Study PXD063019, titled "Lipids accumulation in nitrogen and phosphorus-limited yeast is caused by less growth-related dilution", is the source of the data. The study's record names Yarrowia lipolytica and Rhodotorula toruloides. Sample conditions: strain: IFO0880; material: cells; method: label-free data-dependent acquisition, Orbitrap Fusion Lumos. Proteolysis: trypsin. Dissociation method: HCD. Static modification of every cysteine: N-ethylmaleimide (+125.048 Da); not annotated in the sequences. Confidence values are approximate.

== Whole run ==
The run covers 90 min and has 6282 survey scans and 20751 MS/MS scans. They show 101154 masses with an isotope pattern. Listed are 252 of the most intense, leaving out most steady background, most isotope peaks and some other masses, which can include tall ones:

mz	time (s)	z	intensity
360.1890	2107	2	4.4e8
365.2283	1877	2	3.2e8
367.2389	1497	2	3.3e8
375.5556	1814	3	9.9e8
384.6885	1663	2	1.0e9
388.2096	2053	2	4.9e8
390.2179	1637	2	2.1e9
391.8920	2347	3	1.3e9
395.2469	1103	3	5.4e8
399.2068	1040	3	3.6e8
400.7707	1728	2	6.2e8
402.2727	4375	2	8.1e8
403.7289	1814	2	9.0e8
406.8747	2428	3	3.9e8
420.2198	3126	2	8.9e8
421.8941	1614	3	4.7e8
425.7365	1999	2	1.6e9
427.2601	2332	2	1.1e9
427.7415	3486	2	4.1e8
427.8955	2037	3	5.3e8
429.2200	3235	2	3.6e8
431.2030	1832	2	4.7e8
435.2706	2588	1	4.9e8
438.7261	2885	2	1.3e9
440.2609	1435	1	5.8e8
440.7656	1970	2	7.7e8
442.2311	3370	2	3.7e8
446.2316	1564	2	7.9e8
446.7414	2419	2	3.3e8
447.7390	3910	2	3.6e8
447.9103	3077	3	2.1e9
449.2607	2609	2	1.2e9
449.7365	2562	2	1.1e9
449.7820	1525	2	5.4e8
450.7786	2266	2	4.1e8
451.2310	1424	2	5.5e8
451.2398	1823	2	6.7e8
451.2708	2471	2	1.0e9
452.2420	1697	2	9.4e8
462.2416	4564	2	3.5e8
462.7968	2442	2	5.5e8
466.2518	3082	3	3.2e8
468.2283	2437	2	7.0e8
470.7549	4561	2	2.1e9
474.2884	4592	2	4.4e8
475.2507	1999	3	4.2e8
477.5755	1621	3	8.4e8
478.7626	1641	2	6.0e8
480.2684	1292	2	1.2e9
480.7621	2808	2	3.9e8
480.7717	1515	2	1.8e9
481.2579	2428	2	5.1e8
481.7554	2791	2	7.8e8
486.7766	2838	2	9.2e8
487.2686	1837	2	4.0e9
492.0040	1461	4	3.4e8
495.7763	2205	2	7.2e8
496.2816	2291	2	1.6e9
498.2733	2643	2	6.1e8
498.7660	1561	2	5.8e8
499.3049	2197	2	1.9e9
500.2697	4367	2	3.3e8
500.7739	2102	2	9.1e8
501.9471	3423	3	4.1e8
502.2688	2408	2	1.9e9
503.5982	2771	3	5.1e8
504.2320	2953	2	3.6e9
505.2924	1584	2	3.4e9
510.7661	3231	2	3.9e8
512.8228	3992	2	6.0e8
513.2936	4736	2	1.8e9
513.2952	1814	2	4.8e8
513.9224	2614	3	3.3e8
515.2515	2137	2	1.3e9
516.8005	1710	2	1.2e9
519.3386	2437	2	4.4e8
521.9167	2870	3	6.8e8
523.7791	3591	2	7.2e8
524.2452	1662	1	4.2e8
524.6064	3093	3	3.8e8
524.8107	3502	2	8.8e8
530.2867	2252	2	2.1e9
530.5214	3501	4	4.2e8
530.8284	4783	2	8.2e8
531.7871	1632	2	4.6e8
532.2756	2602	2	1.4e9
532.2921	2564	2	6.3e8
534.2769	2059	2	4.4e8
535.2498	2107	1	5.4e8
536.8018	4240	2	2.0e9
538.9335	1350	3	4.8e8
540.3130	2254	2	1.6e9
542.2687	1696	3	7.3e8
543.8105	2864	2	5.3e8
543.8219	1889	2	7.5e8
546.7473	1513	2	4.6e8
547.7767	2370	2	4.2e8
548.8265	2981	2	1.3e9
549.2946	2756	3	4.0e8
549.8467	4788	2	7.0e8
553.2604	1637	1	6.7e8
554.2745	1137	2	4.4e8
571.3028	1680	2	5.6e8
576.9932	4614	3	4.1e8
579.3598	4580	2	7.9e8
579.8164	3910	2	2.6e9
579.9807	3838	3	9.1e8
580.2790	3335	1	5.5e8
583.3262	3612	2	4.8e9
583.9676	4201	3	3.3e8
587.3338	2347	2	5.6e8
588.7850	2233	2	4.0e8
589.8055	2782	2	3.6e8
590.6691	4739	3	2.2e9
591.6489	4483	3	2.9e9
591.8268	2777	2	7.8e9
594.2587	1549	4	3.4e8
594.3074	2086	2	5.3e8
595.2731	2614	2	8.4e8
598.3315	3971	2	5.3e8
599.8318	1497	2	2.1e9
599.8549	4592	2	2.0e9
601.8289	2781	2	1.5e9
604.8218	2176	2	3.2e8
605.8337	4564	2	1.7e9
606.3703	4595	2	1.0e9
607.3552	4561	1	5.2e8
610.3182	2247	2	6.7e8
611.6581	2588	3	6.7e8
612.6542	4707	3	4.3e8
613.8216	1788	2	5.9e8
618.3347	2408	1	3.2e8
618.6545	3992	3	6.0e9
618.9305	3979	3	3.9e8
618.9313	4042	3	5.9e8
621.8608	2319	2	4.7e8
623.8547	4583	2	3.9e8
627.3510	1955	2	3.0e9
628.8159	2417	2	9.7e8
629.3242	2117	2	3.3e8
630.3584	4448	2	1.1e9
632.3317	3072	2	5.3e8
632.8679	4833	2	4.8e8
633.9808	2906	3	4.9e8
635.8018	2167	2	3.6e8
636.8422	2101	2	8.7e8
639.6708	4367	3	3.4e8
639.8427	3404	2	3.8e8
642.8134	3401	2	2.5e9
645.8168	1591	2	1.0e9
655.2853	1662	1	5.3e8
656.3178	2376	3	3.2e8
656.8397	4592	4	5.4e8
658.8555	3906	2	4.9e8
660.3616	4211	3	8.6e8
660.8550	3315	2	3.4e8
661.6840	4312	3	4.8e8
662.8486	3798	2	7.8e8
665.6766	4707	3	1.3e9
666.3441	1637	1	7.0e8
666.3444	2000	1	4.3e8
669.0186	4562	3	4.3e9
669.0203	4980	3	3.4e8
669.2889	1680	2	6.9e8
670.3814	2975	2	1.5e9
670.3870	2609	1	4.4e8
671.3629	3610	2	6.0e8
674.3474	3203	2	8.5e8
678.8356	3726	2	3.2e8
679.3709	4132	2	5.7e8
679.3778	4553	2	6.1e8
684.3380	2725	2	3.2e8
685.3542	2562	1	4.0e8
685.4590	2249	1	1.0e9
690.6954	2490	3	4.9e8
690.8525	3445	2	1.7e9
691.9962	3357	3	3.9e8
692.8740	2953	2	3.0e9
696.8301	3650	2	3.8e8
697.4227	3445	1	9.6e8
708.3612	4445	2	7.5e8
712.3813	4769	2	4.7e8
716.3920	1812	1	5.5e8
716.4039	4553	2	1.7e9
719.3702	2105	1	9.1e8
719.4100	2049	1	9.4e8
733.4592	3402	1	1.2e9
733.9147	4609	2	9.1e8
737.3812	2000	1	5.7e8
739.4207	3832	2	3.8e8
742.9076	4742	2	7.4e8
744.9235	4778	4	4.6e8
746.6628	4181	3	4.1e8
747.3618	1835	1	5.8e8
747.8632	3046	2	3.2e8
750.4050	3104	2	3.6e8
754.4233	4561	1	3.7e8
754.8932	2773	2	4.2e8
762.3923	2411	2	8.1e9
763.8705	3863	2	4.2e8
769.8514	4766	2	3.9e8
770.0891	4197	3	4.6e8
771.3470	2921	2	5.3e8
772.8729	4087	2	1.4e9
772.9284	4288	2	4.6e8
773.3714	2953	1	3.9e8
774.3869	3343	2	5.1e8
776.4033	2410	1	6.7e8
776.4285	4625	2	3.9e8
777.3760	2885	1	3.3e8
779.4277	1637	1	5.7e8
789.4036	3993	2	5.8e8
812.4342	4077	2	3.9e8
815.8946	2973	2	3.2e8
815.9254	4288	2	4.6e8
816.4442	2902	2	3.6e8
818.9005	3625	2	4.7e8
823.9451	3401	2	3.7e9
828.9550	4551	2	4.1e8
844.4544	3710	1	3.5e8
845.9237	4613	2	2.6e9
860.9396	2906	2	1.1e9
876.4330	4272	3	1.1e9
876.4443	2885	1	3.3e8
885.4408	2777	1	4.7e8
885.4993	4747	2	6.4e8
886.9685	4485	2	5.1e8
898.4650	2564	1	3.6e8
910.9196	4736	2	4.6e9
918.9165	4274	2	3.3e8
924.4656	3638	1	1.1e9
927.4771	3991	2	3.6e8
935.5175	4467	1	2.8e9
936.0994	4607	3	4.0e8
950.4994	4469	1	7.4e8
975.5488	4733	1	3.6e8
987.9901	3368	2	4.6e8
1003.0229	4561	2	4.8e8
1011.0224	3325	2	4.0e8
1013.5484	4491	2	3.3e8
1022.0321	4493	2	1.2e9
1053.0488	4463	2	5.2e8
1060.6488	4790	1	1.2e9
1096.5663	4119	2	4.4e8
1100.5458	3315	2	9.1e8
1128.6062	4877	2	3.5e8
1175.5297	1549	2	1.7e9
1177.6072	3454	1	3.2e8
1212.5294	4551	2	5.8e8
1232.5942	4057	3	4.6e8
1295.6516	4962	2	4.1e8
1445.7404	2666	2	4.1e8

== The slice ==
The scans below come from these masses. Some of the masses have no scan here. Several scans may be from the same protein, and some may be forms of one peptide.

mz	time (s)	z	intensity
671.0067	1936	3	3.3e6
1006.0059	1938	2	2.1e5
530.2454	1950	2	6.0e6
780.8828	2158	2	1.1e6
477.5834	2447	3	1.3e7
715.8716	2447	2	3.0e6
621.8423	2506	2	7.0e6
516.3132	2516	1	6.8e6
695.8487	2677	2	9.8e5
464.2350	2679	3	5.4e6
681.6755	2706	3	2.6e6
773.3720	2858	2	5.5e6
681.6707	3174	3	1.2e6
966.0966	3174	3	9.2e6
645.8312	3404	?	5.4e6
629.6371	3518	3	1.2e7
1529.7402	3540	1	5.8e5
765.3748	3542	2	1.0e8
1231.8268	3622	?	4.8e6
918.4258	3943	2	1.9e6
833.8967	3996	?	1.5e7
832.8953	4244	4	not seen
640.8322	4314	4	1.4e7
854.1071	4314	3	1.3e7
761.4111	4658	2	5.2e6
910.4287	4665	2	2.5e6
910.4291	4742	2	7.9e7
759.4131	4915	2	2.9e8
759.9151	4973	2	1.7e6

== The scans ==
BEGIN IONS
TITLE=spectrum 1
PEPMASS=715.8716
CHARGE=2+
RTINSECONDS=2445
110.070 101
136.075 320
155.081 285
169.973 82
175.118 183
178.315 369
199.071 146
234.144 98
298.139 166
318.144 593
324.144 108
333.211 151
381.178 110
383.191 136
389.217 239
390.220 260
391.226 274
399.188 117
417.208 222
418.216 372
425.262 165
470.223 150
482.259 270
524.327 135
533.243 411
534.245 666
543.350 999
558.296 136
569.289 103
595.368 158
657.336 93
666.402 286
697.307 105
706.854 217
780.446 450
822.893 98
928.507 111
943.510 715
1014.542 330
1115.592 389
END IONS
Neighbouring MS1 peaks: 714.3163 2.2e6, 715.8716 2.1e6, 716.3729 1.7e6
Matches:
1) ESVTAYNAAVLHR, probability 0.99
Source protein: BY PROTMAP: gi|472587746|gb|EMS25242.1| zinc finger, RING-type domain containing protein [Rhodosporidium toruloides NP11] gi|647398806|emb|CDR43040.1| RHTO0S07e07118g1_1 [Rhodosporidium toruloides] (FGENESH: predicted gene_7.226, A0A0K3CHL8)
Assignments: {"175.118": "y(1)", "425.262": "y(3)", "524.327": "y(4)", "595.368": "y(5)", "666.402": "y(6)", "780.446": "y(7)", "943.510": "y(8)", "1014.542": "y(9)", "1115.592": "y(10)", "558.296": "y(10)++", "199.071": "b(2)-H2O", "298.139": "b(3)-H2O", "399.188": "b(4)-H2O", "470.223": "b(5)-H2O", "706.854": "p-H2O++", "110.070": "imm(H)", "136.075": "imm(Y)"}

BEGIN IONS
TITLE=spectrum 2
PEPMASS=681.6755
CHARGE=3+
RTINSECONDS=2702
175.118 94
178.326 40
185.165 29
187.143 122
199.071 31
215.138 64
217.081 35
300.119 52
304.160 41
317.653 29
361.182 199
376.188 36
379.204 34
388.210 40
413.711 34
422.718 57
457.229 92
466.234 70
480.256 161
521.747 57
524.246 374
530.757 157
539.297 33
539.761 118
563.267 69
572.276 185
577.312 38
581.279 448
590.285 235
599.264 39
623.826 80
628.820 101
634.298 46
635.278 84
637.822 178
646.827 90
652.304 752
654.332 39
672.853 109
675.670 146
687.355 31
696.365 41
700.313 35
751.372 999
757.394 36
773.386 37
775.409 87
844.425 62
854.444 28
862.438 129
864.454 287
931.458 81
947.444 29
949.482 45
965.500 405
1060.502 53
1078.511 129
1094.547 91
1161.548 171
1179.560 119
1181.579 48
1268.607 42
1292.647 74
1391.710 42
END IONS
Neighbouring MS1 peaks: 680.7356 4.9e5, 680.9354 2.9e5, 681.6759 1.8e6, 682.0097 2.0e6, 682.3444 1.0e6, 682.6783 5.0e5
Matches:
1) TLGHAPPTSSETLVQYGER, probability 0.99
Source protein: mRNA export factor GLE1 (FGENESH: predicted gene_10.88, A0A0K3CLS9)
Assignments: {"175.118": "y(1)", "304.160": "y(2)", "361.182": "y(3)", "524.246": "y(4)", "652.304": "y(5)", "751.372": "y(6)", "376.188": "y(6)++", "864.454": "y(7)", "965.500": "y(8)", "1094.547": "y(9)", "1181.579": "y(10)", "1268.607": "y(11)", "215.138": "b(2)", "480.256": "b(5)", "577.312": "b(6)", "775.409": "b(8)", "388.210": "b(8)++", "862.438": "b(9)", "949.482": "b(10)", "1078.511": "b(11)", "539.761": "b(11)++", "1179.560": "b(12)", "590.285": "b(12)++", "1292.647": "b(13)", "646.827": "b(13)++", "1391.710": "b(14)", "696.365": "b(14)++", "634.298": "y(5)-H2O", "635.278": "y(5)-NH3", "317.653": "y(5)-H2O++", "773.386": "y(14)-H2O++", "757.394": "b(8)-H2O", "379.204": "b(8)-H2O++", "844.425": "b(9)-H2O", "422.718": "b(9)-H2O++", "931.458": "b(10)-H2O", "466.234": "b(10)-H2O++", "1060.502": "b(11)-H2O", "530.757": "b(11)-H2O++", "1161.548": "b(12)-H2O", "581.279": "b(12)-H2O++", "637.822": "b(13)-H2O++", "687.355": "b(14)-H2O++", "187.143": "a(2)", "675.670": "p-H2O+++", "199.071": "int SE-H2O", "217.081": "int SE", "599.264": "int PPTSSE"}

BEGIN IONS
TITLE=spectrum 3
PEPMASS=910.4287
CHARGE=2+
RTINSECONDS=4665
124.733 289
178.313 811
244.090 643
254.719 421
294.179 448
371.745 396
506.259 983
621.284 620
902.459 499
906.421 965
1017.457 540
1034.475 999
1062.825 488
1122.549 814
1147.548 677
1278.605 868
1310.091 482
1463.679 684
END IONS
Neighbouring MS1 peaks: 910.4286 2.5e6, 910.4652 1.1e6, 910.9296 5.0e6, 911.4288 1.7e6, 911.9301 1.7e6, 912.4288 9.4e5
Matches:
1) NELNAMIQGIDDPDFK, probability 0.99
Source protein: UTP--glucose-1-phosphate uridylyltransferase (FGENESH: predicted gene_17.195, A0A0K3CVX1)
Assignments: {"294.179": "y(2)", "506.259": "y(4)", "621.284": "y(5)", "906.421": "y(8)", "1034.475": "y(9)", "1147.548": "y(10)", "1278.605": "y(11)", "1463.679": "y(13)", "244.090": "b(2)", "1017.457": "y(9)-NH3"}

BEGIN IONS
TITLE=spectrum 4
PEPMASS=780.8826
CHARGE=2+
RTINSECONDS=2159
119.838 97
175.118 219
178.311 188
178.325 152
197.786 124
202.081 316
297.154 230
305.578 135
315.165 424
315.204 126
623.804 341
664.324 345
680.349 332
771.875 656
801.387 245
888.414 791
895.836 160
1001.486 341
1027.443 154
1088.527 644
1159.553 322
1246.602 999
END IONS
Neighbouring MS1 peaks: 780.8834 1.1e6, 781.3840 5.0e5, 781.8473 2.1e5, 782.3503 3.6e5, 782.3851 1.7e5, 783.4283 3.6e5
Matches:
1) NSISASLSHSSSLDR, probability 0.99
Source protein: Uncharacterized protein (FGENESH: predicted gene_2.486, A0A0K3CE51)
Assignments: {"175.118": "y(1)", "664.324": "y(6)", "801.387": "y(7)", "888.414": "y(8)", "1001.486": "y(9)", "1088.527": "y(10)", "1159.553": "y(11)", "1246.602": "y(12)", "623.804": "y(12)++", "680.349": "y(13)++", "202.081": "b(2)", "315.165": "b(3)", "297.154": "b(3)-H2O", "771.875": "p-H2O++"}

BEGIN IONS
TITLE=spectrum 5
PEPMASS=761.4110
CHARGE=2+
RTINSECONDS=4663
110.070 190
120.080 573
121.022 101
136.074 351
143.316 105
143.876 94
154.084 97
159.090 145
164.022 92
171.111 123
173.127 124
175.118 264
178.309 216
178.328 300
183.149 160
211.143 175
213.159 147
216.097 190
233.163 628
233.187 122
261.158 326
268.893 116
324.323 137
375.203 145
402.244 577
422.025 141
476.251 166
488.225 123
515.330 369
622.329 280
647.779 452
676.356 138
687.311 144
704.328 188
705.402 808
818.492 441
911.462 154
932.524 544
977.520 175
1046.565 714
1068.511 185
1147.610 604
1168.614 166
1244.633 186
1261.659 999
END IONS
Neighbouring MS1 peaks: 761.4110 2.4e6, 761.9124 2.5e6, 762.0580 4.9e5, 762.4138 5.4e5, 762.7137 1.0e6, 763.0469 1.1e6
Matches:
1) IFNTNNLW[Trp->Kynurenin]INLR, probability 0.90
Source protein: UTP--glucose-1-phosphate uridylyltransferase (FGENESH: predicted gene_17.195, A0A0K3CVX1)
Assignments: {"175.118": "y(1)", "402.244": "y(3)", "515.330": "y(4)", "705.402": "y(5)", "818.492": "y(6)", "932.524": "y(7)", "1046.565": "y(8)", "1147.610": "y(9)", "1261.659": "y(10)", "261.158": "b(2)", "375.203": "b(3)", "476.251": "b(4)", "704.328": "b(6)", "1244.633": "y(10)-NH3", "622.329": "y(10)-H2O++", "687.311": "b(6)-NH3", "233.163": "a(2)", "216.097": "int NT", "120.080": "imm(F)", "159.090": "imm(W)"}

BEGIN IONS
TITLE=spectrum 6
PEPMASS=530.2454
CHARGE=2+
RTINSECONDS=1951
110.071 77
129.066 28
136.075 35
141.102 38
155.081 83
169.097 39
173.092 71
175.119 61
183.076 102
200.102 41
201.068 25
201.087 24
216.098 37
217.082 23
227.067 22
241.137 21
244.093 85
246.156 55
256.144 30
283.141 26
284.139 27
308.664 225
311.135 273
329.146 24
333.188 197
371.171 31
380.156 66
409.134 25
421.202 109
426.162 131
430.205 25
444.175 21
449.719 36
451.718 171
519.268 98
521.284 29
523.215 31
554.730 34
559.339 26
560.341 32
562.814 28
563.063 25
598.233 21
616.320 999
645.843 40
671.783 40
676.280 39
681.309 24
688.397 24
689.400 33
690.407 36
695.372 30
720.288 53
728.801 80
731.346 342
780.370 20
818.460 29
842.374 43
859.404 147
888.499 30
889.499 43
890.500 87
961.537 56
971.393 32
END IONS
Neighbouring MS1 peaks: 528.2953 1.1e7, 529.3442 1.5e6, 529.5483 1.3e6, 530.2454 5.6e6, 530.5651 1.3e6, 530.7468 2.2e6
Matches:
1) EAQDPWSAR, probability 0.99
Source protein: RHTO0S29e00782g1_1 (RHTO0S_29e00782g, A0A061BJU6)
Assignments: {"175.119": "y(1)", "246.156": "y(2)", "333.188": "y(3)", "519.268": "y(4)", "616.320": "y(5)", "308.664": "y(5)++", "731.346": "y(6)", "859.404": "y(7)", "430.205": "y(7)++", "201.087": "b(2)", "329.146": "b(3)", "444.175": "b(4)", "842.374": "y(7)-NH3", "421.202": "y(7)-H2O++", "183.076": "b(2)-H2O", "311.135": "b(3)-H2O", "426.162": "b(4)-H2O", "523.215": "b(5)-H2O", "173.092": "a(2)", "200.102": "int AQ", "216.098": "int QD-CO", "244.093": "int QD", "256.144": "int PW-CO", "284.139": "int PW", "371.171": "int PWS"}

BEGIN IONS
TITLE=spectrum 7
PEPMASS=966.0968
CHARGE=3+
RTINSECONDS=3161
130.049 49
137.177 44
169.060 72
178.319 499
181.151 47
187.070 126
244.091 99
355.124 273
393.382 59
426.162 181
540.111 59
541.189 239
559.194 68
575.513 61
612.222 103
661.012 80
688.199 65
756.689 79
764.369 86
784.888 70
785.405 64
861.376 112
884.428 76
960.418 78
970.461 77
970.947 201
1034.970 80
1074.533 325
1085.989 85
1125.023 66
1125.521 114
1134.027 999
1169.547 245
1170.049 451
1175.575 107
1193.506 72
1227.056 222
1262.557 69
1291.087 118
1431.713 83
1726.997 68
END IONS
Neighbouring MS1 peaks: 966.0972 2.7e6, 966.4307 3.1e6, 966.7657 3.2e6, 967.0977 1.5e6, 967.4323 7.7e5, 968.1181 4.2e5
Matches:
1) EGEGADAPTEGDAQHQQTPAAAASAWMAK, probability 0.99
Source protein: UTP--glucose-1-phosphate uridylyltransferase (FGENESH: predicted gene_17.195, A0A0K3CVX1)
Assignments: {"764.369": "y(7)", "1074.533": "y(11)", "1175.575": "y(12)", "1431.713": "y(14)", "784.888": "y(15)++", "884.428": "y(17)++", "970.461": "y(19)++", "1034.970": "y(20)++", "1134.027": "y(22)++", "1169.547": "y(23)++", "1227.056": "y(24)++", "1262.557": "y(25)++", "1291.087": "y(26)++", "187.070": "b(2)", "559.194": "b(6)", "960.418": "b(19)++", "1125.023": "y(22)-H2O++", "1125.521": "y(22)-NH3++", "169.060": "b(2)-H2O", "355.124": "b(4)-H2O", "426.162": "b(5)-H2O", "541.189": "b(6)-H2O", "612.222": "b(7)-H2O", "244.091": "int GEG", "1170.049": "y(23)++ M+1"}

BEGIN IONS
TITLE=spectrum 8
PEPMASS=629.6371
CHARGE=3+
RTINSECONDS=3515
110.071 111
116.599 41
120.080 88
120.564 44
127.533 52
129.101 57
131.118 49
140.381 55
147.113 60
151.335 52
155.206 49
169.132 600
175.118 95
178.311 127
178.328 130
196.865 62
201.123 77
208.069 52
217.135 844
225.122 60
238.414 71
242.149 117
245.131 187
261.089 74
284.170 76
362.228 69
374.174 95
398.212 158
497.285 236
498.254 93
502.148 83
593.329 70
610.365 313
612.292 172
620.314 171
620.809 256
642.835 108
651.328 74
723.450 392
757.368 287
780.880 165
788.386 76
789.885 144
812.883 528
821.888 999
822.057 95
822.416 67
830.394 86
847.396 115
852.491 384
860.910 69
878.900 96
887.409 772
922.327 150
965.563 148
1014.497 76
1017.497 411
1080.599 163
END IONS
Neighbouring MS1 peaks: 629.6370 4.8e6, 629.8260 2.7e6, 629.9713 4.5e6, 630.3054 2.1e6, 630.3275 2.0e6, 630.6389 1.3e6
Matches:
1) IMENDGM[Oxidation]DLEIIVNHK, probability 0.99
Source protein: UTP--glucose-1-phosphate uridylyltransferase (FGENESH: predicted gene_17.195, A0A0K3CVX1)
Assignments: {"147.113": "y(1)", "284.170": "y(2)", "398.212": "y(3)", "497.285": "y(4)", "610.365": "y(5)", "723.450": "y(6)", "362.228": "y(6)++", "852.491": "y(7)", "965.563": "y(8)", "1080.599": "y(9)", "642.835": "y(11)++", "757.368": "y(13)++", "821.888": "y(14)++", "887.409": "y(15)++", "245.131": "b(2)", "374.174": "b(3)", "922.327": "b(8)", "129.101": "y(1)-H2O", "789.885": "y(14)-CH4SO++", "812.883": "y(14)-H2O++", "878.900": "y(15)-NH3++", "217.135": "a(2)", "261.089": "int ME", "110.071": "imm(H)"}

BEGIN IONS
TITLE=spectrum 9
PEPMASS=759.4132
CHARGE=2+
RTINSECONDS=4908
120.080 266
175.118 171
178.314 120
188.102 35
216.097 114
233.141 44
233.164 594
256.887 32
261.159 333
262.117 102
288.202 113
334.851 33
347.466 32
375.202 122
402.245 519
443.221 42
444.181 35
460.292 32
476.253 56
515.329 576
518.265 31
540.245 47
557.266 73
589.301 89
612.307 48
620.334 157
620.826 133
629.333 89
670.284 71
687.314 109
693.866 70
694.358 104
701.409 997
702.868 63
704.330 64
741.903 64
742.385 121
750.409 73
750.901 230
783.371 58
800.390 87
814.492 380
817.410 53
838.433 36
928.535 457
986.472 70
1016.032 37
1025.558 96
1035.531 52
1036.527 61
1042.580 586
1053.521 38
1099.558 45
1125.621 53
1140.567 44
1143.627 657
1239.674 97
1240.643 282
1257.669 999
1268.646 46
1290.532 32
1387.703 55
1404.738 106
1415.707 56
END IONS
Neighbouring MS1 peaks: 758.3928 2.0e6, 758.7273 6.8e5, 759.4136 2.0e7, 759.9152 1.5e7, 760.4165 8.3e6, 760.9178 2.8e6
Against scan 5, this peptide measures about 4.00 Da lighter. Recurring here: scan 5's b(2), b(3), b(4), b(6), y(1), y(3) and y(4). Moved by the same mass: that scan's y(5) to 701.409, y(6) to 814.492, y(7) to 928.535, y(8) to 1042.580, y(9) to 1143.627.
Matches:
1) IFNTNNLWINLR, probability 0.99
Source protein: UTP--glucose-1-phosphate uridylyltransferase (FGENESH: predicted gene_17.195, A0A0K3CVX1)
Assignments: {"175.118": "y(1)", "288.202": "y(2)", "402.245": "y(3)", "515.329": "y(4)", "701.409": "y(5)", "814.492": "y(6)", "928.535": "y(7)", "1042.580": "y(8)", "1143.627": "y(9)", "1257.669": "y(10)", "629.333": "y(10)++", "1404.738": "y(11)", "702.868": "y(11)++", "261.159": "b(2)", "375.202": "b(3)", "476.253": "b(4)", "704.330": "b(6)", "817.410": "b(7)", "1025.558": "y(8)-NH3", "1125.621": "y(9)-H2O", "1240.643": "y(10)-NH3", "620.334": "y(10)-H2O++", "620.826": "y(10)-NH3++", "1387.703": "y(11)-NH3", "693.866": "y(11)-H2O++", "694.358": "y(11)-NH3++", "687.314": "b(6)-NH3", "800.390": "b(7)-NH3", "986.472": "b(8)-NH3", "1099.558": "b(9)-NH3", "233.164": "a(2)", "750.409": "p-H2O++", "750.901": "p-NH3++", "188.102": "int NT-CO", "216.097": "int NT", "262.117": "int FN", "443.221": "int TNNL", "444.181": "int NTNN", "120.080": "imm(F)"}

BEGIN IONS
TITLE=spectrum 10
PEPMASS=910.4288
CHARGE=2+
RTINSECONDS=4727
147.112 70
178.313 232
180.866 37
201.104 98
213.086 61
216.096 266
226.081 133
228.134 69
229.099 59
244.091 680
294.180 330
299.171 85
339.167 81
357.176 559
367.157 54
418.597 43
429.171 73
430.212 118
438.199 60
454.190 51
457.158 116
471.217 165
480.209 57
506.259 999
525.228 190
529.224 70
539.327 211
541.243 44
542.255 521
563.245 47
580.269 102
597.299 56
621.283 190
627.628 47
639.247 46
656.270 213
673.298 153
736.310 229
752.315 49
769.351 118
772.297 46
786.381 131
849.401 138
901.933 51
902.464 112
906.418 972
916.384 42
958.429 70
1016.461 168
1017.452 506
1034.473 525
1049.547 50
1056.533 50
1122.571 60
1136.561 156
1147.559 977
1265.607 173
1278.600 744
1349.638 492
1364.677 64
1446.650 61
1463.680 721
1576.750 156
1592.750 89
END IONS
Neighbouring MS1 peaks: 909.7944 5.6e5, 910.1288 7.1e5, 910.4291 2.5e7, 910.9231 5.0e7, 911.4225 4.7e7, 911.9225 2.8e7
The same precursor as scan 3. The peaks in common include scan 3's y(2), y(4), y(5), y(8), y(9), y(10), y(11) and y(13).
Matches:
1) NELNAMIQGIDDPDFK, probability 0.99
Source protein: UTP--glucose-1-phosphate uridylyltransferase (FGENESH: predicted gene_17.195, A0A0K3CVX1)
Assignments: {"147.112": "y(1)", "294.180": "y(2)", "506.259": "y(4)", "621.283": "y(5)", "736.310": "y(6)", "849.401": "y(7)", "906.418": "y(8)", "1034.473": "y(9)", "1147.559": "y(10)", "1278.600": "y(11)", "1349.638": "y(12)", "1463.680": "y(13)", "1576.750": "y(14)", "244.091": "b(2)", "357.176": "b(3)", "471.217": "b(4)", "542.255": "b(5)", "673.298": "b(6)", "786.381": "b(7)", "1016.461": "y(9)-H2O", "1017.452": "y(9)-NH3", "1446.650": "y(13)-NH3", "226.081": "b(2)-H2O", "339.167": "b(3)-H2O", "454.190": "b(4)-NH3", "525.228": "b(5)-NH3", "656.270": "b(6)-NH3", "769.351": "b(7)-NH3", "216.096": "a(2)", "213.086": "int DP", "228.134": "int LN", "299.171": "int LNA", "430.212": "int LNAM"}

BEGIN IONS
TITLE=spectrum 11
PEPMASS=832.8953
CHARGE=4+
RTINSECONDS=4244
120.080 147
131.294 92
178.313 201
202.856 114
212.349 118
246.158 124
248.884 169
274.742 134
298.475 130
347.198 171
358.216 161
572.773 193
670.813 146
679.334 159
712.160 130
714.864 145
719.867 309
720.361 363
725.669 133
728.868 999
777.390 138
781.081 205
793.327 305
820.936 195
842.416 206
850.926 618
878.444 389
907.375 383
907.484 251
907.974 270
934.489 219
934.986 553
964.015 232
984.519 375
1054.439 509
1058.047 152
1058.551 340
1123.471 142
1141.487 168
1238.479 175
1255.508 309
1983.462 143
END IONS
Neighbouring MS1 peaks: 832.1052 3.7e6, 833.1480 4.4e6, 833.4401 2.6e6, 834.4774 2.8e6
Matches:
1) QIEHLNSAHNVNVPFILM[Oxidation]NSFNTDDDTAR, probability 0.99
Source protein: UTP--glucose-1-phosphate uridylyltransferase (FGENESH: predicted gene_17.195, A0A0K3CVX1)
Assignments: {"246.158": "y(2)", "347.198": "y(3)", "793.327": "y(7)", "907.375": "y(8)", "1054.439": "y(9)", "1141.487": "y(10)", "1255.508": "y(11)", "572.773": "b(10)++", "679.334": "b(12)++", "728.868": "b(13)++", "777.390": "b(14)++", "850.926": "b(15)++", "907.484": "b(16)++", "964.015": "b(17)++", "1123.471": "y(10)-H2O", "1238.479": "y(11)-NH3", "670.813": "b(12)-NH3++", "719.867": "b(13)-H2O++", "720.361": "b(13)-NH3++", "842.416": "b(15)-NH3++", "120.080": "imm(F)"}

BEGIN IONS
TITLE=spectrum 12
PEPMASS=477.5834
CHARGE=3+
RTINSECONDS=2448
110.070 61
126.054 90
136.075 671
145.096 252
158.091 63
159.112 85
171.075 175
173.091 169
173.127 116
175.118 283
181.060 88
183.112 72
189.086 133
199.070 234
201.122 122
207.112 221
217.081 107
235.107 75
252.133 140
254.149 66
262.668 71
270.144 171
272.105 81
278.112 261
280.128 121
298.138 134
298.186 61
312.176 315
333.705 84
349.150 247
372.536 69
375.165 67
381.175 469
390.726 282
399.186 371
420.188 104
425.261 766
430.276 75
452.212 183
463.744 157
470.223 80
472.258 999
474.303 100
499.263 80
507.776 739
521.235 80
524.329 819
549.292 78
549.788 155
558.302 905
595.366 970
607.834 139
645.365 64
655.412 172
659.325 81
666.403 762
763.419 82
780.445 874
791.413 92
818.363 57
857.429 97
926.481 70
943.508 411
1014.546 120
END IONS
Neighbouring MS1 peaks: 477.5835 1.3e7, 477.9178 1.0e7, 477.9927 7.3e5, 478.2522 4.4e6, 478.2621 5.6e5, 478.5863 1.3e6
The same neutral mass as scan 1, in a different charge state and at about the same time. Shared peaks include scan 1's y(3), y(4), y(5), y(6), y(7), y(8), y(9) and y(10)++.
Matches:
1) ESVTAYNAAVLHR, probability 0.99
Source protein: BY PROTMAP: gi|472587746|gb|EMS25242.1| zinc finger, RING-type domain containing protein [Rhodosporidium toruloides NP11] gi|647398806|emb|CDR43040.1| RHTO0S07e07118g1_1 [Rhodosporidium toruloides] (FGENESH: predicted gene_7.226, A0A0K3CHL8)
Assignments: {"175.118": "y(1)", "312.176": "y(2)", "425.261": "y(3)", "524.329": "y(4)", "262.668": "y(4)++", "595.366": "y(5)", "298.186": "y(5)++", "666.403": "y(6)", "333.705": "y(6)++", "780.445": "y(7)", "390.726": "y(7)++", "943.508": "y(8)", "472.258": "y(8)++", "1014.546": "y(9)", "507.776": "y(9)++", "558.302": "y(10)++", "372.536": "y(10)+++", "607.834": "y(11)++", "217.081": "b(2)", "158.091": "y(1)-NH3", "763.419": "y(7)-NH3", "926.481": "y(8)-NH3", "463.744": "y(8)-NH3++", "499.263": "y(9)-NH3++", "549.292": "y(10)-H2O++", "549.788": "y(10)-NH3++", "199.070": "b(2)-H2O", "298.138": "b(3)-H2O", "399.186": "b(4)-H2O", "470.223": "b(5)-H2O", "818.363": "b(8)-H2O", "189.086": "a(2)", "145.096": "int TA-CO", "173.091": "int TA", "173.127": "int VT-CO", "183.112": "int VT-H2O", "201.122": "int VT", "207.112": "int AY-CO", "235.107": "int AY", "278.112": "int YN", "349.150": "int AYN", "420.188": "int AYNA", "110.070": "imm(H)", "136.075": "imm(Y)"}

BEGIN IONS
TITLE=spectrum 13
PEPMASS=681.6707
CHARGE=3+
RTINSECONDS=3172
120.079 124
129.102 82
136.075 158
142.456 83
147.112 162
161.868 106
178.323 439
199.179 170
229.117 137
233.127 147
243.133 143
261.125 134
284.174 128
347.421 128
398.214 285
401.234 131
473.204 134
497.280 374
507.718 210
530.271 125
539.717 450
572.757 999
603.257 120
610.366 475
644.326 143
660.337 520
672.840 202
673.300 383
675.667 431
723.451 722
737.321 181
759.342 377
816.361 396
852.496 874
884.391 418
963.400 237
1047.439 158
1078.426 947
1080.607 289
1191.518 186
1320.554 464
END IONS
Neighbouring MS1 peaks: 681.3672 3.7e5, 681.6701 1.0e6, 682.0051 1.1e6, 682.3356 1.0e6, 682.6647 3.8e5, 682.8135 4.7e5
Against scan 8, this peptide measures about 156.10 Da heavier. Shared peaks include that scan's y(1), y(2), y(3), y(4), y(5), y(6), y(7) and y(9). Shifted by that mass: that scan's b(2) to 401.234 (b(3) here), b(3) to 530.271 (b(4) here), b(8) to 1078.426 (b(9) here).
Matches:
1) RIMENDGM[Oxidation]DLEIIVNHK, probability 0.99
Source protein: UTP--glucose-1-phosphate uridylyltransferase (FGENESH: predicted gene_17.195, A0A0K3CVX1)
Assignments: {"147.112": "y(1)", "284.174": "y(2)", "398.214": "y(3)", "497.280": "y(4)", "610.366": "y(5)", "723.451": "y(6)", "852.496": "y(7)", "1080.607": "y(9)", "401.234": "b(3)", "530.271": "b(4)", "644.326": "b(5)", "759.342": "b(6)", "816.361": "b(7)", "963.400": "b(8)", "1078.426": "b(9)", "539.717": "b(9)++", "1191.518": "b(10)", "1320.554": "b(11)", "129.102": "y(1)-H2O", "473.204": "b(8)-H2O++", "660.337": "p-CH4SO+++", "675.667": "p-H2O+++", "229.117": "int DL", "243.133": "int LE"}

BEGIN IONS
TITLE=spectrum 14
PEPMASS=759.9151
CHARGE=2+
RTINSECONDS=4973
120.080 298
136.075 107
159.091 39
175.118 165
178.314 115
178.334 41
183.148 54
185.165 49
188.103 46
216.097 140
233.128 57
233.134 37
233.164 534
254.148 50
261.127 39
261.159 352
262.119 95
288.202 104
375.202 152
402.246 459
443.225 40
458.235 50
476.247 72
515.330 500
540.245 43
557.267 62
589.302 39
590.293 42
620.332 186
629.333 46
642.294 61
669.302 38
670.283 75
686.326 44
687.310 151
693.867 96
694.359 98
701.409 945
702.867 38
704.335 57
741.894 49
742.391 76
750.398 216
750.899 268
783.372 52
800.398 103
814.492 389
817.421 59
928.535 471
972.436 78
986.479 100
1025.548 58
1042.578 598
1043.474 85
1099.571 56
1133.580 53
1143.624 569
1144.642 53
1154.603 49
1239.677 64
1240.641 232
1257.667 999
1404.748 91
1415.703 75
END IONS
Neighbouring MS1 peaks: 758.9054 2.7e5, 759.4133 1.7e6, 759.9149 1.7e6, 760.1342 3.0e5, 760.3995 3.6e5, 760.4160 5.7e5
Matches:
1) IFNTNNLWINLR as its M+1 isotope, probability 0.99
Source protein: UTP--glucose-1-phosphate uridylyltransferase (FGENESH: predicted gene_17.195, A0A0K3CVX1)
Assignments: {"175.118": "y(1)", "288.202": "y(2)", "402.246": "y(3)", "515.330": "y(4)", "701.409": "y(5)", "814.492": "y(6)", "928.535": "y(7)", "1042.578": "y(8)", "1143.624": "y(9)", "1257.667": "y(10)", "629.333": "y(10)++", "702.867": "y(11)++", "261.159": "b(2)", "375.202": "b(3)", "476.247": "b(4)", "590.293": "b(5)", "704.335": "b(6)", "817.421": "b(7)", "1025.548": "y(8)-NH3", "1240.641": "y(10)-NH3", "620.332": "y(10)-H2O++", "693.867": "y(11)-H2O++", "694.359": "y(11)-NH3++", "458.235": "b(4)-H2O", "686.326": "b(6)-H2O", "687.310": "b(6)-NH3", "800.398": "b(7)-NH3", "986.479": "b(8)-NH3", "233.164": "a(2)", "750.899": "p-NH3++", "188.103": "int NT-CO", "216.097": "int NT", "262.119": "int FN", "443.225": "int TNNL", "120.080": "imm(F)", "159.091": "imm(W)"}

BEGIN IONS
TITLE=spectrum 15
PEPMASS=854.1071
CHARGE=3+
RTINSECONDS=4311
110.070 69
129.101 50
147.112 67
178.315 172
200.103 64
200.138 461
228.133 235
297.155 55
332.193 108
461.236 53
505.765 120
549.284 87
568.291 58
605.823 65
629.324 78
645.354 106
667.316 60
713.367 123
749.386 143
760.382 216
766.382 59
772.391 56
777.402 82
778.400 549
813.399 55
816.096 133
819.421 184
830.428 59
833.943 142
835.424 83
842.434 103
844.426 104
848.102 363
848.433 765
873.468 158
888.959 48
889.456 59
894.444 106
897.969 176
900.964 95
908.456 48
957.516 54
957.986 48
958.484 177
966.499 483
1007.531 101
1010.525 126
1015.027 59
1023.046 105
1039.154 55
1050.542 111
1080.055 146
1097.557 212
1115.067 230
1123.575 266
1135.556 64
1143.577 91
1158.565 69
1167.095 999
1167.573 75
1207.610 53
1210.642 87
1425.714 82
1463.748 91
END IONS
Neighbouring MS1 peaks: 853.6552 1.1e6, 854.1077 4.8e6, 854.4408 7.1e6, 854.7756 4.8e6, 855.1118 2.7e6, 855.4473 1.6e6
Matches:
1) NLSSNLHQIQSQLSHIDLAEGQK, probability 0.99
Source protein: UTP--glucose-1-phosphate uridylyltransferase (FGENESH: predicted gene_17.195, A0A0K3CVX1)
Assignments: {"147.112": "y(1)", "332.193": "y(3)", "461.236": "y(4)", "645.354": "y(6)", "760.382": "y(7)", "873.468": "y(8)", "1010.525": "y(9)", "505.765": "y(9)++", "1097.557": "y(10)", "549.284": "y(10)++", "1210.642": "y(11)", "605.823": "y(11)++", "1425.714": "y(13)", "713.367": "y(13)++", "777.402": "y(14)++", "833.943": "y(15)++", "897.969": "y(16)++", "966.499": "y(17)++", "1023.046": "y(18)++", "1080.055": "y(19)++", "1123.575": "y(20)++", "749.386": "y(20)+++", "1167.095": "y(21)++", "778.400": "y(21)+++", "816.096": "y(22)+++", "228.133": "b(2)", "629.324": "b(6)", "766.382": "b(7)", "894.444": "b(8)", "1007.531": "b(9)", "568.291": "b(10)++", "1463.748": "b(13)", "844.426": "b(15)++", "900.964": "b(16)++", "958.484": "b(17)++", "1015.027": "b(18)++", "1050.542": "b(19)++", "1115.067": "b(20)++", "1143.577": "b(21)++", "1207.610": "b(22)++", "129.101": "y(1)-H2O", "888.959": "y(16)-H2O++", "889.456": "y(16)-NH3++", "957.986": "y(17)-NH3++", "297.155": "b(3)-H2O", "835.424": "b(15)-H2O++", "200.138": "a(2)", "848.102": "p-H2O+++", "848.433": "p-NH3+++", "110.070": "imm(H)"}

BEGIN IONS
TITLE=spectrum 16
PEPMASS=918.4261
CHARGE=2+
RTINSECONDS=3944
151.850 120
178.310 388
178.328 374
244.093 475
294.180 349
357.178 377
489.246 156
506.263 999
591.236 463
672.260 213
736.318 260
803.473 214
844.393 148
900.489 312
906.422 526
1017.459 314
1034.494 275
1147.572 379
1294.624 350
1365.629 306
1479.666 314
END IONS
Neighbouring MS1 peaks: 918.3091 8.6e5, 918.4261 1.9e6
Compared with scan 10, the neutral mass is about 15.99 Da heavier. Recurring here: scan 10's b(2), b(3), y(2), y(4), y(6), y(8), y(9) and y(10). Moved by the same mass: that scan's y(12) to 1365.629, y(13) to 1479.666.
Matches:
1) NELNAM[Oxidation]IQGIDDPDFK, probability 0.99
Source protein: UTP--glucose-1-phosphate uridylyltransferase (FGENESH: predicted gene_17.195, A0A0K3CVX1)
Assignments: {"294.180": "y(2)", "506.263": "y(4)", "736.318": "y(6)", "906.422": "y(8)", "1034.494": "y(9)", "1147.572": "y(10)", "1294.624": "y(11)", "1365.629": "y(12)", "1479.666": "y(13)", "244.093": "b(2)", "357.178": "b(3)", "1017.459": "y(9)-NH3", "672.260": "b(6)-NH3"}

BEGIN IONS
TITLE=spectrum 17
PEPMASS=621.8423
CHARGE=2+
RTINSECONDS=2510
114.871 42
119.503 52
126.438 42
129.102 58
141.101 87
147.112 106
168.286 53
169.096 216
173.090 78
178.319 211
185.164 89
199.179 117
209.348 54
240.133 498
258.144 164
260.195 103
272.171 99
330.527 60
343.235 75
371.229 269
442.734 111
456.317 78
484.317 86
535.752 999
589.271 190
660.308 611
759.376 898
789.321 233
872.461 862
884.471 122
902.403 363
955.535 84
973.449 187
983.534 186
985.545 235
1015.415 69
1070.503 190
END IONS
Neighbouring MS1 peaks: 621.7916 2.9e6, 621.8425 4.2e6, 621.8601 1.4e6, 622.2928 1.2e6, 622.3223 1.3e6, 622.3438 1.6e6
Matches:
1) GTVIIVANDGQR, probability 0.90
Source protein: UTP--glucose-1-phosphate uridylyltransferase (FGENESH: predicted gene_17.195, A0A0K3CVX1)
Assignments: {"589.271": "y(5)", "660.308": "y(6)", "759.376": "y(7)", "872.461": "y(8)", "985.545": "y(9)", "258.144": "b(3)", "371.229": "b(4)", "484.317": "b(5)", "240.133": "b(3)-H2O", "343.235": "a(4)", "456.317": "a(5)"}
Likely interfering peptide: ATPALCSSPDR (2+), giving y(6) 789.321, y(7) 902.403, y(8) 973.449, y(9) 1070.503

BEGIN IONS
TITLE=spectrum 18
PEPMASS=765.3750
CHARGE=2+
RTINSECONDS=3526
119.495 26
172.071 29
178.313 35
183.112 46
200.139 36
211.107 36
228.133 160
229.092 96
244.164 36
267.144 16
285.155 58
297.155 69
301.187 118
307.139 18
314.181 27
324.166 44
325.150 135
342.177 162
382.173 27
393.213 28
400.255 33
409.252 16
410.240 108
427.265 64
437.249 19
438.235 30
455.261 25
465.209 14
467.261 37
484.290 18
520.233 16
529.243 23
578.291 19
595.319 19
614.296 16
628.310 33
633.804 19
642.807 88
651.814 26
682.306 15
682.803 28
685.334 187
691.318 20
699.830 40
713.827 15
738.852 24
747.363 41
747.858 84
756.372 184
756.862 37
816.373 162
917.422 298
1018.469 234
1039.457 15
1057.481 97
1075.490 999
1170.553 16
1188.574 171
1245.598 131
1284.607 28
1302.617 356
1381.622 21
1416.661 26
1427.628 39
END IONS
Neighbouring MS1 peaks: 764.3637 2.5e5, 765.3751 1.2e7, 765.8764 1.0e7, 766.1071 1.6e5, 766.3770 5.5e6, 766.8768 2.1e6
Matches:
1) LNGGLGTTMGCVGPK, probability 0.99
Source protein: UTP--glucose-1-phosphate uridylyltransferase (FGENESH: predicted gene_17.195, A0A0K3CVX1)
Assignments: {"244.164": "y(2)", "301.187": "y(3)", "400.255": "y(4)", "628.310": "y(5)", "685.334": "y(6)", "816.373": "y(7)", "917.422": "y(8)", "1018.469": "y(9)", "1075.490": "y(10)", "1188.574": "y(11)", "1245.598": "y(12)", "1302.617": "y(13)", "651.814": "y(13)++", "1416.661": "y(14)", "228.133": "b(2)", "285.155": "b(3)", "342.177": "b(4)", "455.261": "b(5)", "1057.481": "y(10)-H2O", "529.243": "y(10)-H2O++", "1170.553": "y(11)-H2O", "614.296": "y(12)-H2O++", "1284.607": "y(13)-H2O", "642.807": "y(13)-H2O++", "699.830": "y(14)-H2O++", "211.107": "b(2)-NH3", "267.144": "b(3)-H2O", "324.166": "b(4)-H2O", "325.150": "b(4)-NH3", "437.249": "b(5)-H2O", "438.235": "b(5)-NH3", "595.319": "b(7)-H2O", "200.139": "a(2)", "314.181": "a(4)", "427.265": "a(5)", "756.372": "p-H2O++", "756.862": "p-NH3++", "172.071": "int NG", "229.092": "int NGG"}

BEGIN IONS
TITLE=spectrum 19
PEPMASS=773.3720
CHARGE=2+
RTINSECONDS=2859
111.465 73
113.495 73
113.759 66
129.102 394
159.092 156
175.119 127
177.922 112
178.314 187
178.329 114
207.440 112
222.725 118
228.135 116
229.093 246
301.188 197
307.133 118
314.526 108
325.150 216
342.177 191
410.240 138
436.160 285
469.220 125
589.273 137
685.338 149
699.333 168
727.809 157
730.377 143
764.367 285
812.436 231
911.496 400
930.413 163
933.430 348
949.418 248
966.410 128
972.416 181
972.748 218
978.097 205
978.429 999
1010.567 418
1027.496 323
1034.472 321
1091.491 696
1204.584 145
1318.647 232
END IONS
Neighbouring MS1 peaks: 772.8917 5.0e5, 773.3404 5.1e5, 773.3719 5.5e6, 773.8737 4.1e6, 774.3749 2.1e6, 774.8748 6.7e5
Against scan 18, the neutral mass is about 15.99 Da heavier. The peaks in common include that scan's b(2), b(4), y(3) and y(6). Moved by the same mass: scan 18's y(8) to 933.430, y(9) to 1034.472, y(10) to 1091.491, y(11) to 1204.584.
Matches:
1) LNGGLGTTM[Oxidation]GCVGPK, probability 0.99
Source protein: UTP--glucose-1-phosphate uridylyltransferase (FGENESH: predicted gene_17.195, A0A0K3CVX1)
Assignments: {"301.188": "y(3)", "685.338": "y(6)", "933.430": "y(8)", "1034.472": "y(9)", "1091.491": "y(10)", "1204.584": "y(11)", "228.135": "b(2)", "342.177": "b(4)", "129.102": "y(1)-H2O", "1027.496": "y(10)-CH4SO", "325.150": "b(4)-NH3", "764.367": "p-H2O++", "229.093": "int NGG"}

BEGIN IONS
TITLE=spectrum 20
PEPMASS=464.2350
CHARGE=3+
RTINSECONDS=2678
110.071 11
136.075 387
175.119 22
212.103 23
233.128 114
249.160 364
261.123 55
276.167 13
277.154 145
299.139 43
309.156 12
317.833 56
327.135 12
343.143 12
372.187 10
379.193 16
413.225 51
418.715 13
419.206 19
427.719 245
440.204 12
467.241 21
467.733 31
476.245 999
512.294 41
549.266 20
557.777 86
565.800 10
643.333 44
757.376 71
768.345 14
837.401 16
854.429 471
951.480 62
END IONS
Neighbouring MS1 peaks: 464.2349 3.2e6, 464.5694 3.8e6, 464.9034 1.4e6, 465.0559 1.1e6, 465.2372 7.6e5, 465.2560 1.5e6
Matches:
1) LYYPPNMVHTR, probability 0.99
Source protein: BY PROTMAP: gi|472587746|gb|EMS25242.1| zinc finger, RING-type domain containing protein [Rhodosporidium toruloides NP11] gi|647398806|emb|CDR43040.1| RHTO0S07e07118g1_1 [Rhodosporidium toruloides] (FGENESH: predicted gene_7.226, A0A0K3CHL8)
Assignments: {"175.119": "y(1)", "276.167": "y(2)", "413.225": "y(3)", "512.294": "y(4)", "643.333": "y(5)", "757.376": "y(6)", "379.193": "y(6)++", "854.429": "y(7)", "427.719": "y(7)++", "951.480": "y(8)", "476.245": "y(8)++", "317.833": "y(8)+++", "557.777": "y(9)++", "372.187": "y(9)+++", "277.154": "b(2)", "837.401": "y(7)-NH3", "418.715": "y(7)-H2O++", "419.206": "y(7)-NH3++", "467.241": "y(8)-H2O++", "467.733": "y(8)-NH3++", "549.266": "b(9)-H2O++", "249.160": "a(2)", "212.103": "int PN", "233.128": "int YP-CO", "261.123": "int YP", "299.139": "int YY-CO", "309.156": "int PPN", "327.135": "int YY", "343.143": "int PNM", "110.071": "imm(H)", "136.075": "imm(Y)"}

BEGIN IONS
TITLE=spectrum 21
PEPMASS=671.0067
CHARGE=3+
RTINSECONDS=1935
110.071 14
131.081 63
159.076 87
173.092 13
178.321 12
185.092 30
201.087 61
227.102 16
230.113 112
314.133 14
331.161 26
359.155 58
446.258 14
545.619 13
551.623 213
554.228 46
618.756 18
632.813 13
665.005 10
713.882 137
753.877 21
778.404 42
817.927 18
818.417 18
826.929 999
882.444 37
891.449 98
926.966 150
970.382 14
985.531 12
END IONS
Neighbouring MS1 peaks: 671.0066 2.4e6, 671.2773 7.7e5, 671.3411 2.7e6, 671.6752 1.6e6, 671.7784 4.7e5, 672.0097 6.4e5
Matches:
1) SAAEPESPTRPATAAQGLEK, probability 0.90
Source protein: UTP--glucose-1-phosphate uridylyltransferase (FGENESH: predicted gene_17.195, A0A0K3CVX1)
Assignments: {"446.258": "y(4)", "985.531": "y(10)", "713.882": "y(14)++", "778.404": "y(15)++", "826.929": "y(16)++", "891.449": "y(17)++", "926.966": "y(18)++", "159.076": "b(2)", "230.113": "b(3)", "359.155": "b(4)", "817.927": "y(16)-H2O++", "818.417": "y(16)-NH3++", "882.444": "y(17)-H2O++", "131.081": "a(2)", "331.161": "a(4)", "665.005": "p-H2O+++", "173.092": "int AT", "185.092": "int SP", "201.087": "int AE", "227.102": "int EP", "314.133": "int PES"}

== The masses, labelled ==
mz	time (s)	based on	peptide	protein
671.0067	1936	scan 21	SAAEPESPTRPATAAQGLEK	UTP--glucose-1-phosphate uridylyltransferase (A0A0K3CVX1)
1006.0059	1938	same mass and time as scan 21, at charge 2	SAAEPESPTRPATAAQGLEK	UTP--glucose-1-phosphate uridylyltransferase (A0A0K3CVX1)
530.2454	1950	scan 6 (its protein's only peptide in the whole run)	EAQDPWSAR	RHTO0S29e00782g1_1 (A0A061BJU6) (rests on one peptide)
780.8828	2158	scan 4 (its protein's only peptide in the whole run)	NSISASLSHSSSLDR	Uncharacterized protein (A0A0K3CE51) (rests on one peptide)
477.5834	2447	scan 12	ESVTAYNAAVLHR	BY PROTMAP: gi|472587746|gb|EMS25242.1| zinc finger, RING-type domain containing protein [Rhodosporidium toruloides NP11] gi|647398806|emb|CDR43040.1| RHTO0S07e07118g1_1 [Rhodosporidium toruloides] (A0A0K3CHL8)
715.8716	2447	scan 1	ESVTAYNAAVLHR	BY PROTMAP: gi|472587746|gb|EMS25242.1| zinc finger, RING-type domain containing protein [Rhodosporidium toruloides NP11] gi|647398806|emb|CDR43040.1| RHTO0S07e07118g1_1 [Rhodosporidium toruloides] (A0A0K3CHL8)
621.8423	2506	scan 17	GTVIIVANDGQR	UTP--glucose-1-phosphate uridylyltransferase (A0A0K3CVX1)
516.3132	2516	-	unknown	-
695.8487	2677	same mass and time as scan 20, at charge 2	LYYPPNMVHTR	BY PROTMAP: gi|472587746|gb|EMS25242.1| zinc finger, RING-type domain containing protein [Rhodosporidium toruloides NP11] gi|647398806|emb|CDR43040.1| RHTO0S07e07118g1_1 [Rhodosporidium toruloides] (A0A0K3CHL8)
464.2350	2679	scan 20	LYYPPNMVHTR	BY PROTMAP: gi|472587746|gb|EMS25242.1| zinc finger, RING-type domain containing protein [Rhodosporidium toruloides NP11] gi|647398806|emb|CDR43040.1| RHTO0S07e07118g1_1 [Rhodosporidium toruloides] (A0A0K3CHL8)
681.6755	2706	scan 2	TLGHAPPTSSETLVQYGER	mRNA export factor GLE1 (A0A0K3CLS9)
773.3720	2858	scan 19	LNGGLGTTM[Oxidation]GCVGPK	UTP--glucose-1-phosphate uridylyltransferase (A0A0K3CVX1)
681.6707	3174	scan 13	RIMENDGM[Oxidation]DLEIIVNHK	UTP--glucose-1-phosphate uridylyltransferase (A0A0K3CVX1)
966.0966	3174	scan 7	EGEGADAPTEGDAQHQQTPAAAASAWMAK	UTP--glucose-1-phosphate uridylyltransferase (A0A0K3CVX1)
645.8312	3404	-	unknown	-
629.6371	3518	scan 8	IMENDGM[Oxidation]DLEIIVNHK	UTP--glucose-1-phosphate uridylyltransferase (A0A0K3CVX1)
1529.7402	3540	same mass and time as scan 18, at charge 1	LNGGLGTTMGCVGPK	UTP--glucose-1-phosphate uridylyltransferase (A0A0K3CVX1)
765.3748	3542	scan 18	LNGGLGTTMGCVGPK	UTP--glucose-1-phosphate uridylyltransferase (A0A0K3CVX1)
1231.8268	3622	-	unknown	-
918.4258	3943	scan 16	NELNAM[Oxidation]IQGIDDPDFK	UTP--glucose-1-phosphate uridylyltransferase (A0A0K3CVX1)
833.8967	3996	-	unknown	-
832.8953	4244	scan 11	QIEHLNSAHNVNVPFILM[Oxidation]NSFNTDDDTAR	UTP--glucose-1-phosphate uridylyltransferase (A0A0K3CVX1)
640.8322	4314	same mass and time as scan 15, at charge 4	NLSSNLHQIQSQLSHIDLAEGQK	UTP--glucose-1-phosphate uridylyltransferase (A0A0K3CVX1)
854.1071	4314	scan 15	NLSSNLHQIQSQLSHIDLAEGQK	UTP--glucose-1-phosphate uridylyltransferase (A0A0K3CVX1)
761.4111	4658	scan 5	IFNTNNLW[Trp->Kynurenin]INLR	UTP--glucose-1-phosphate uridylyltransferase (A0A0K3CVX1)
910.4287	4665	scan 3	NELNAMIQGIDDPDFK	UTP--glucose-1-phosphate uridylyltransferase (A0A0K3CVX1)
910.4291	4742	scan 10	NELNAMIQGIDDPDFK	UTP--glucose-1-phosphate uridylyltransferase (A0A0K3CVX1)
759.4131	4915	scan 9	IFNTNNLWINLR	UTP--glucose-1-phosphate uridylyltransferase (A0A0K3CVX1)
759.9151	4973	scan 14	IFNTNNLWINLR as its M+1 isotope	UTP--glucose-1-phosphate uridylyltransferase (A0A0K3CVX1)

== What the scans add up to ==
- Scans 1, 12 and 20: 2 peptides of BY PROTMAP: gi|472587746|gb|EMS25242.1| zinc finger, RING-type domain containing protein [Rhodosporidium toruloides NP11] gi|647398806|emb|CDR43040.1| RHTO0S07e07118g1_1 [Rhodosporidium toruloides] (FGENESH: predicted gene_7.226, A0A0K3CHL8). These scans cover residues 146-158 and 200-210 of its 609 residues.
- Scans 3, 5, 7, 8, 9, 10, 11, 13, 14, 15, 16, 17, 18, 19 and 21: 10 peptides of UTP--glucose-1-phosphate uridylyltransferase (FGENESH: predicted gene_17.195, A0A0K3CVX1). These scans cover residues 29-44, 108-122, 140-168, 314-325, 329-345, 462-473, 564-583, 688-716 and 740-762 of its 1046 residues.